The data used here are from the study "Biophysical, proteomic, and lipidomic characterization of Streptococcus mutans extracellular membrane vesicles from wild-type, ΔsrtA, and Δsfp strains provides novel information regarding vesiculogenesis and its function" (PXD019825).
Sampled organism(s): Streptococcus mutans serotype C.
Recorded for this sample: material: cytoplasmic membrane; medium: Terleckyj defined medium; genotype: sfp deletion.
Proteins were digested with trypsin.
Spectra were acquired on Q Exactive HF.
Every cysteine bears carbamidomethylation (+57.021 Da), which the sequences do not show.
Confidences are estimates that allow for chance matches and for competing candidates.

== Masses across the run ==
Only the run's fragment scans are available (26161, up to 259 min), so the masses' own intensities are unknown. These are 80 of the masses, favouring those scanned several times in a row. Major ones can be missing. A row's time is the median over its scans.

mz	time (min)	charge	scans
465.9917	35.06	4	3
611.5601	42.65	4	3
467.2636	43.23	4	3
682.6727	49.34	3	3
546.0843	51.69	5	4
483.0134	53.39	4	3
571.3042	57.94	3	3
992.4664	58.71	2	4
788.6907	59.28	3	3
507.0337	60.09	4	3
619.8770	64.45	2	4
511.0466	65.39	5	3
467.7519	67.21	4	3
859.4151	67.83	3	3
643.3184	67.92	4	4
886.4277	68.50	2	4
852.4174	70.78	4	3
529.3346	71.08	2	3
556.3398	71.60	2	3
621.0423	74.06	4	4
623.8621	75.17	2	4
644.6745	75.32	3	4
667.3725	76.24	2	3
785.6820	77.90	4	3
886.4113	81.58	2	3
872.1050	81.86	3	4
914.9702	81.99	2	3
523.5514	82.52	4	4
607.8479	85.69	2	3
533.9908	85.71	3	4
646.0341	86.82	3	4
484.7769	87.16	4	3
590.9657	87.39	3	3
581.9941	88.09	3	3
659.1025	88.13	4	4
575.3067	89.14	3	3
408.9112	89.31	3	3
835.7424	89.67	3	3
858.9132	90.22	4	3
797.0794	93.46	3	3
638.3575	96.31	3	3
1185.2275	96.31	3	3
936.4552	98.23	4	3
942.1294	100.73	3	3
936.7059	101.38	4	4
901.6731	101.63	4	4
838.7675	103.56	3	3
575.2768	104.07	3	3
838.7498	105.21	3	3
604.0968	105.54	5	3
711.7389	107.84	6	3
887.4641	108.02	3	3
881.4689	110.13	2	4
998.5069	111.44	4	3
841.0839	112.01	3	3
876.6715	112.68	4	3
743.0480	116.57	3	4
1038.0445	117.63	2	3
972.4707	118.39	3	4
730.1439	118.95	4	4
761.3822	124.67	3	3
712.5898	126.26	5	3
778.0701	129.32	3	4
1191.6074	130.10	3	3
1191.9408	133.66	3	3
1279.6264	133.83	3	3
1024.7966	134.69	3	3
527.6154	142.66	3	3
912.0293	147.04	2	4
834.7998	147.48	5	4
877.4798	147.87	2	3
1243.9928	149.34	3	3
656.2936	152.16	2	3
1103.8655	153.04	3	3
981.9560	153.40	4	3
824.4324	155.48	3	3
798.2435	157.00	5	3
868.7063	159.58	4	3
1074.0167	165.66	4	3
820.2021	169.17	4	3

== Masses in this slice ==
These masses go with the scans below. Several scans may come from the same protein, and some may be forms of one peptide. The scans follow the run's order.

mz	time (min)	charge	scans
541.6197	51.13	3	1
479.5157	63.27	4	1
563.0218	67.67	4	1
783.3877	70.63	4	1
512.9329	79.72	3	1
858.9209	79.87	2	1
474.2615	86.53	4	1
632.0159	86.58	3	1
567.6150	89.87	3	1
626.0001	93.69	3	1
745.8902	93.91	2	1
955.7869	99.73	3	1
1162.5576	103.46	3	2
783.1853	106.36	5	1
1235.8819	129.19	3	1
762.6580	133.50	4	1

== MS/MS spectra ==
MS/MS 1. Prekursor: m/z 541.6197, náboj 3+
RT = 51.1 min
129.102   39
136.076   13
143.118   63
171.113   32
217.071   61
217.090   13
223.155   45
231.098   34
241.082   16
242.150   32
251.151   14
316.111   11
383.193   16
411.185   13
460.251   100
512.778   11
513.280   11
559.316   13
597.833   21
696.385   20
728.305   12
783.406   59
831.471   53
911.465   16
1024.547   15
Best hit: EEGIAVLQSHVPTSR
Assignment confidence: 99%
Marked peaks: 460.251: y4, 559.316: y5, 783.406: y7, 911.465: y8, 1024.547: y9, 512.778: y9^2, 597.833: y11^2, 316.111: b3, 241.082: b2-H2O, 411.185: b4-H2O, 231.098: a2, 143.118: internal-GI-CO, 171.113: internal-GI, 242.150: internal-LQ, 513.280: y9^2 isotope

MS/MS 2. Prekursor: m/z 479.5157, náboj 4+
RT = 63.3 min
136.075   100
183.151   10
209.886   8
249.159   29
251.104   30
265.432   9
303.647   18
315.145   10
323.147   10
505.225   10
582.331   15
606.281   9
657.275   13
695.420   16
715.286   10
Best hit: FNEKSPIYLQIANHIK
Assignment confidence: 60%
Marked peaks: 582.331: y5, 695.420: y6, 606.281: b5, 303.647: b5^2, 323.147: internal-ANH, 136.075: immonium Y

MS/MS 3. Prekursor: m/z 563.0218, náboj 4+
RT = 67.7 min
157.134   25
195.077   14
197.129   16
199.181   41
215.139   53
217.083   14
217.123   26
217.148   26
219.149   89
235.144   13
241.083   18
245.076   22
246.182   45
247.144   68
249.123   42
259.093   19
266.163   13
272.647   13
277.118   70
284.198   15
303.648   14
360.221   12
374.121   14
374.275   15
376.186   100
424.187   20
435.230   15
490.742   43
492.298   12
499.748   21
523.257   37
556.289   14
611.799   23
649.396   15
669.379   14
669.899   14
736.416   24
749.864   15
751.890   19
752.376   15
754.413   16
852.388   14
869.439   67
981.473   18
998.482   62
Best hit: VFEFLDEEEIEDENHKVK
Assignment confidence: 99%
Marked peaks: 246.182: y2, 374.275: y3, 754.413: y6, 869.439: y7, 435.230: y7^2, 998.482: y8, 499.748: y8^2, 556.289: y9^2, 749.864: y12^2, 247.144: b2, 376.186: b3, 523.257: b4, 736.416: y6-H2O, 981.473: y8-NH3, 490.742: y8-H2O^2, 611.799: y10-H2O^2, 219.149: a2, 217.083: internal-DE-CO, 241.083: internal-EE-H2O, 245.076: internal-DE, 249.123: internal-FE-CO, 259.093: internal-EE, 266.163: internal-HK, 277.118: internal-FE, 374.121: internal-DEE, 424.187: internal-FEF

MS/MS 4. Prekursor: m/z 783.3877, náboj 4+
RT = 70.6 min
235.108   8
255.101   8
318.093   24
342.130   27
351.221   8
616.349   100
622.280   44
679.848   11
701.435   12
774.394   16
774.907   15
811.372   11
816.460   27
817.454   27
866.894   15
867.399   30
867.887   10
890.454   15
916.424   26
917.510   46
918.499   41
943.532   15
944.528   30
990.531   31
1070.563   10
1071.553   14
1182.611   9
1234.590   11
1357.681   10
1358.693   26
Best hit: unknown

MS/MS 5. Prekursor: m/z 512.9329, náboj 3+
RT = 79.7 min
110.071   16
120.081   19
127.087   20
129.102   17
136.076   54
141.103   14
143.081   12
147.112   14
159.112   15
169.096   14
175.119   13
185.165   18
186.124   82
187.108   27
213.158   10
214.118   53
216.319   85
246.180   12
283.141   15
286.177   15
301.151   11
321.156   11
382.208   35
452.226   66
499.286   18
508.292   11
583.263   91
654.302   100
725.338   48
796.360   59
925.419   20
Best hit: NVSVVIEAAAMNYR
Assignment confidence: 99%
Marked peaks: 175.119: y1, 452.226: y3, 583.263: y4, 654.302: y5, 725.338: y6, 925.419: y8, 214.118: b2, 301.151: b3, 499.286: b5, 321.156: y2-NH3, 283.141: b3-H2O, 382.208: b4-H2O, 186.124: a2, 143.081: internal-AA, 159.112: internal-VS-CO, 169.096: internal-VS-H2O, 185.165: internal-VI-CO, 187.108: internal-VS, 213.158: internal-VI, 286.177: internal-VSV, 136.076: immonium Y

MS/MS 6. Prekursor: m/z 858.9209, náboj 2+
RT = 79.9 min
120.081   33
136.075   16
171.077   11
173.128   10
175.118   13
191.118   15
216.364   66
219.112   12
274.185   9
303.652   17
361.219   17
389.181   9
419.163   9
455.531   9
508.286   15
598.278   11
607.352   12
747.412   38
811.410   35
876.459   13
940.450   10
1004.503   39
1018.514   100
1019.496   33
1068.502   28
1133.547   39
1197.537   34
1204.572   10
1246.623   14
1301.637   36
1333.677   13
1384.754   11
Best hit: AFTSLEQEGM[+15.9949]VFSVR
Assignment confidence: 99%
Marked peaks: 175.118: y1, 274.185: y2, 361.219: y3, 508.286: y4, 607.352: y5, 811.410: y7, 940.450: y8, 1068.502: y9, 1197.537: y10, 219.112: b2, 747.412: y7-CH4SO, 1133.547: y10-CH4SO, 389.181: b4-H2O, 191.118: a2, 120.081: immonium F

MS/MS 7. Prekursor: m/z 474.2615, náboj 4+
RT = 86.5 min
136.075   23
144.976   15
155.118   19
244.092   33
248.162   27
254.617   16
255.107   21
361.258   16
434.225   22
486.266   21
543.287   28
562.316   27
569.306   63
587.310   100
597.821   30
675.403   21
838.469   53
Best hit: DRLTTILDQYIKGETK
Assignment confidence: 99%
Marked peaks: 248.162: y2, 434.225: y4, 562.316: y5, 675.403: y6, 838.469: y7, 597.821: y10^2, 486.266: b4, 587.310: b5, 255.107: b2-NH3, 569.306: b5-H2O, 244.092: internal-DQ, 136.075: immonium Y

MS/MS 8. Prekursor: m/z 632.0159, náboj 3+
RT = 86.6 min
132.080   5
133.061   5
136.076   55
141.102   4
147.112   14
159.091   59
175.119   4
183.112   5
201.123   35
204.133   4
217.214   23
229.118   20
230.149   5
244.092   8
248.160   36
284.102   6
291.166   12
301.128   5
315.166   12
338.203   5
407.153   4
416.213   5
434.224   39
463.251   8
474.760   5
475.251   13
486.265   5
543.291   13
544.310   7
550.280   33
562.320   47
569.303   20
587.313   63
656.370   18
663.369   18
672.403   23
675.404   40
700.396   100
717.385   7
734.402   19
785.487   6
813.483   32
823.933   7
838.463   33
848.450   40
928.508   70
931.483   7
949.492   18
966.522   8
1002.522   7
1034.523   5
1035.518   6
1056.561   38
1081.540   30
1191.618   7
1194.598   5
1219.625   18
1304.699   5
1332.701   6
The same neutral mass as scan 7, at another charge and at about the same time. The peaks in common include that scan's b4, b5, y2, y4, y5, y6 and y7.
Best hit: DRLTTILDQYIKGETK
Assignment confidence: 99%
Marked peaks: 147.112: y1, 248.160: y2, 434.224: y4, 562.320: y5, 675.404: y6, 338.203: y6^2, 838.463: y7, 966.522: y8, 1081.540: y9, 486.265: b4, 587.313: b5, 700.396: b6, 813.483: b7, 928.508: b8, 1056.561: b9, 1219.625: b10, 1332.701: b11, 823.933: b14^2, 230.149: y2-H2O, 416.213: y4-H2O, 544.310: y5-H2O, 949.492: y8-NH3, 474.760: y8-H2O^2, 475.251: y8-NH3^2, 569.303: b5-H2O, 672.403: a6, 785.487: a7, 201.123: internal-LD-CO, 229.118: internal-LD, 244.092: internal-DQ, 315.166: internal-KGE, 407.153: internal-DQY, 136.076: immonium Y

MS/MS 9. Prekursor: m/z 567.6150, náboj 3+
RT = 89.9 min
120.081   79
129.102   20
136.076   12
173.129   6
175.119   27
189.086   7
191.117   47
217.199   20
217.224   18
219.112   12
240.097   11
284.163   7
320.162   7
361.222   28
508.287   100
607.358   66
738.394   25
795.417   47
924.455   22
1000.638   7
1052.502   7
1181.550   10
Relative to scan 6, the neutral mass is about 16.00 Da lighter. The peaks in common include scan 6's b2, y1, y3, y4 and y5. Shifted by that mass: that scan's y7 to 795.417, y8 to 924.455, y9 to 1052.502, y10 to 1181.550.
Best hit: AFTSLEQEGMVFSVR
Assignment confidence: 99%
Marked peaks: 175.119: y1, 361.222: y3, 508.287: y4, 607.358: y5, 738.394: y6, 795.417: y7, 924.455: y8, 1052.502: y9, 1181.550: y10, 219.112: b2, 320.162: b3, 191.117: a2, 189.086: internal-TS, 120.081: immonium F

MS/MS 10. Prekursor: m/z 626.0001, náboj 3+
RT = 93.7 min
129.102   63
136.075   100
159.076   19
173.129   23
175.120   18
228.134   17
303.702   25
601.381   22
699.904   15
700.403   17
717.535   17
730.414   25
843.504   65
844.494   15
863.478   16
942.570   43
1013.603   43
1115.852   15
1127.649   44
Best hit: ADQYASLNAVLEQLKGR
Assignment confidence: 99%
Marked peaks: 175.120: y1, 601.381: y5, 730.414: y6, 843.504: y7, 942.570: y8, 1013.603: y9, 1127.649: y10, 699.904: y13^2, 159.076: a2, 228.134: internal-LN, 136.075: immonium Y, 700.403: y13^2 isotope

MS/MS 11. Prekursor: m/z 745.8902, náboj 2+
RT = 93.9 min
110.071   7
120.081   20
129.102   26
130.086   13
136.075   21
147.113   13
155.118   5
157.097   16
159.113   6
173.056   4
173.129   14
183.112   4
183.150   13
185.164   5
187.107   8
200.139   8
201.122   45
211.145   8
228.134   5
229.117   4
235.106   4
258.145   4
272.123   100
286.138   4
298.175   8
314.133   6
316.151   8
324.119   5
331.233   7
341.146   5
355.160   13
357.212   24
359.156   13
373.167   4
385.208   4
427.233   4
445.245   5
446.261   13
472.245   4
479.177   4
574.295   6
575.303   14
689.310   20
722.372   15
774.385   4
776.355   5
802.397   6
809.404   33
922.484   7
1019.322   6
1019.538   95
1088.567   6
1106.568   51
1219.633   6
Best hit: VGDISPLSFEDLAK
Assignment confidence: 99%
Marked peaks: 147.113: y1, 331.233: y3, 446.261: y4, 575.303: y5, 722.372: y6, 809.404: y7, 922.484: y8, 1019.538: y9, 1106.568: y10, 157.097: b2, 272.123: b3, 385.208: b4, 472.245: b5, 130.086: y1-NH3, 200.139: y2-H2O, 201.122: y2-NH3, 1088.567: y10-H2O, 129.102: a2, 357.212: a4, 173.056: internal-GD, 183.150: internal-PL-CO, 211.145: internal-PL, 229.117: internal-DI, 235.106: internal-SF, 286.138: internal-GDI, 298.175: internal-ISP, 316.151: internal-DIS, 445.245: internal-PLSF, 479.177: internal-SFED, 689.310: internal-PLSFED, 120.081: immonium F

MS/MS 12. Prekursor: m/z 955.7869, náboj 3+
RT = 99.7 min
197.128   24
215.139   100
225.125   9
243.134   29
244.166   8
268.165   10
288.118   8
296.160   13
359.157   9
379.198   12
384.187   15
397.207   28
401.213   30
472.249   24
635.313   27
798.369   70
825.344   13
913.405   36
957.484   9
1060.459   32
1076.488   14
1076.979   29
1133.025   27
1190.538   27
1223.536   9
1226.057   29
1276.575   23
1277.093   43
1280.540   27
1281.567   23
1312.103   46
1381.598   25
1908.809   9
Best hit: EIATADISRPGLEMTGYFDYYAPER
Assignment confidence: 99%
Marked peaks: 401.213: y3, 472.249: y4, 635.313: y5, 798.369: y6, 913.405: y7, 1060.459: y8, 1223.536: y9, 1280.540: y10, 1381.598: y11, 1908.809: y16, 1076.488: y18^2, 1133.025: y19^2, 1190.538: y20^2, 1226.057: y21^2, 1276.575: y22^2, 1312.103: y23^2, 243.134: b2, 957.484: b9, 1281.567: b23^2, 384.187: y3-NH3, 225.125: b2-H2O, 296.160: b3-H2O, 397.207: b4-H2O, 215.139: a2, 268.165: internal-PGL, 288.118: internal-TAD, 359.157: internal-ATAD

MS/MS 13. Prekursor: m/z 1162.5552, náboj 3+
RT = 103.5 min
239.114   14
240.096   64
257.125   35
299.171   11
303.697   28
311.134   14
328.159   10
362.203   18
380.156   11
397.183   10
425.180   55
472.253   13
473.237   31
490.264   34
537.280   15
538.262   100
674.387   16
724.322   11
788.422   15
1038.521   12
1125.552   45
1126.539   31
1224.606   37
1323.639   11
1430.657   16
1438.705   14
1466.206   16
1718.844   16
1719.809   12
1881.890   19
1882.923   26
Best hit: QQANLADVSGYVEEVYSGHN[+0.9840]VVSSYNAIQQSK
Assignment confidence: 45%
Also possible: QQANLADVSGYVEEVYSGHNVVSSYNAIQQSK at M+1 (confidence 10%)
Marked peaks (first sequence): 362.203: y3, 490.264: y4, 674.387: y6, 788.422: y7, 1038.521: y9, 1125.552: y10, 1224.606: y11, 1438.705: y13, 1719.809: y16, 1882.923: y17, 1323.639: y24^2, 1430.657: y26^2, 1466.206: y27^2, 257.125: b2, 328.159: b3, 472.253: y4-H2O, 473.237: y4-NH3, 239.114: b2-H2O, 240.096: b2-NH3, 311.134: b3-NH3, 425.180: b4-NH3, 537.280: b5-H2O, 538.262: b5-NH3, 724.322: b7-NH3, 299.171: internal-ANL

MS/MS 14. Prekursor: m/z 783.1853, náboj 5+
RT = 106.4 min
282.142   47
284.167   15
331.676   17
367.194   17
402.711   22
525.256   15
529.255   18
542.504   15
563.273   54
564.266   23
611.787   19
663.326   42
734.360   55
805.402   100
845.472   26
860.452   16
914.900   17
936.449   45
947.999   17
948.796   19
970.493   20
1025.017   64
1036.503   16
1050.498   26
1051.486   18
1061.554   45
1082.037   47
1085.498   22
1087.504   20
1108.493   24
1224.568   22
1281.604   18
Best hit: none found

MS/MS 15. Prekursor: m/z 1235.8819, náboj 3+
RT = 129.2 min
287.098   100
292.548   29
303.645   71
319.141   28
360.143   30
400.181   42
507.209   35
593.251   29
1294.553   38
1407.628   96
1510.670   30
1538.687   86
Best hit: DGNIIEQGSHDQLMAENGFYADLYNSQFTEEVA
Assignment confidence: 60%
Marked peaks: 287.098: b3, 400.181: b4, 1294.553: b12, 1407.628: b13, 1538.687: b14, 319.141: internal-NGF, 507.209: internal-FTEE

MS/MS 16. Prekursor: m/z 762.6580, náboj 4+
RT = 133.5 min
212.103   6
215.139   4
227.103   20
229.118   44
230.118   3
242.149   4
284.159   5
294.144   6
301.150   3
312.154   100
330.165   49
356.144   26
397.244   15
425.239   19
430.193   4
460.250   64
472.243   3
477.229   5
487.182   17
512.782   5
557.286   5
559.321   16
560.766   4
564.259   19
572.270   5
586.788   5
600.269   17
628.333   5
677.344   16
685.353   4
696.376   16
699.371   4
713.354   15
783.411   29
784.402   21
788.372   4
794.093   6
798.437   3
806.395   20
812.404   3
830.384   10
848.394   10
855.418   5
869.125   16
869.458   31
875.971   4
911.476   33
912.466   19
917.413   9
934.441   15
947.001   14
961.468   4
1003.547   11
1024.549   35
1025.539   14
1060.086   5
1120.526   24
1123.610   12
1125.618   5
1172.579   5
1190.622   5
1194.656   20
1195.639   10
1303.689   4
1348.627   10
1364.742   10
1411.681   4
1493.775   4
Relative to scan 1, the neutral mass is about 1424.77 Da heavier. The peaks in common include that scan's y4, y5, y7, y8, y9 and y9^2.
Best hit: DLTIPEEMLLAAKEEGIAVLQSHVPTSR
Assignment confidence: 99%
Marked peaks: 460.250: y4, 559.321: y5, 696.376: y6, 783.411: y7, 911.476: y8, 1024.549: y9, 512.782: y9^2, 1123.610: y10, 1194.656: y11, 1364.742: y13, 875.971: y16^2, 947.001: y18^2, 1003.547: y19^2, 1060.086: y20^2, 1125.618: y21^2, 869.125: y24^3, 229.118: b2, 330.165: b3, 312.154: b3-H2O, 425.239: b4-H2O, 215.139: internal-LT, 227.103: internal-PE, 242.149: internal-LQ, 356.144: internal-PEE, 487.182: internal-PEEM, 600.269: internal-PEEML, 713.354: internal-PEEMLL, 869.458: y24^3 isotope

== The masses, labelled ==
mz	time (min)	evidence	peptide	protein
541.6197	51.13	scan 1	EEGIAVLQSHVPTSR	hprK
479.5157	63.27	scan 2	FNEKSPIYLQIANHIK (uncertain)	GntR family transcriptional regulator (A0AAX1K3N4), if the peptide is right
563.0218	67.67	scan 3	VFEFLDEEEIEDENHKVK	ABC transporter ATP-binding protein (A0AAX1K4F0)
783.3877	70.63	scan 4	no label	-
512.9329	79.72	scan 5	NVSVVIEAAAMNYR	hprK
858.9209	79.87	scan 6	AFTSLEQEGM[+15.9949]VFSVR	GntR family transcriptional regulator (A0AAX1K3N4)
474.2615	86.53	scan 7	DRLTTILDQYIKGETK	GntR family transcriptional regulator (A0AAX1K3N4)
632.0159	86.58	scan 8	DRLTTILDQYIKGETK	GntR family transcriptional regulator (A0AAX1K3N4)
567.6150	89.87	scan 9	AFTSLEQEGMVFSVR	GntR family transcriptional regulator (A0AAX1K3N4)
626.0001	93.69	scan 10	ADQYASLNAVLEQLKGR	tsaB
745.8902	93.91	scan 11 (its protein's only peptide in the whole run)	VGDISPLSFEDLAK	ORF4 (rests on one peptide)
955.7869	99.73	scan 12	EIATADISRPGLEMTGYFDYYAPER	hprK
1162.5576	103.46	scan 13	QQANLADVSGYVEEVYSGHN[+0.9840]VVSSYNAIQQSK (only a guess)	ABC transporter ATP-binding protein (A0AAX1K4F0), if the peptide is right
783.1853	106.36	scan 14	no label	-
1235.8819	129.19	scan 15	DGNIIEQGSHDQLMAENGFYADLYNSQFTEEVA (uncertain)	ABC transporter ATP-binding protein (A0AAX1K4F0), if the peptide is right
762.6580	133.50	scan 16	DLTIPEEMLLAAKEEGIAVLQSHVPTSR	hprK

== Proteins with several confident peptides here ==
- Scans 1, 5, 12 and 16: 4 peptides of HPr kinase/phosphorylase (hprK, Q9ZA56). These scans cover residues 27-51, 91-118 and 270-283 of its 311 residues.
- Scans 6, 7, 8 and 9: 2 peptides of GntR family transcriptional regulator (IGS65_002340, A0AAX1K3N4). These scans cover residues 54-68 and 108-123 of its 123 residues. Scan 2 may belong here too.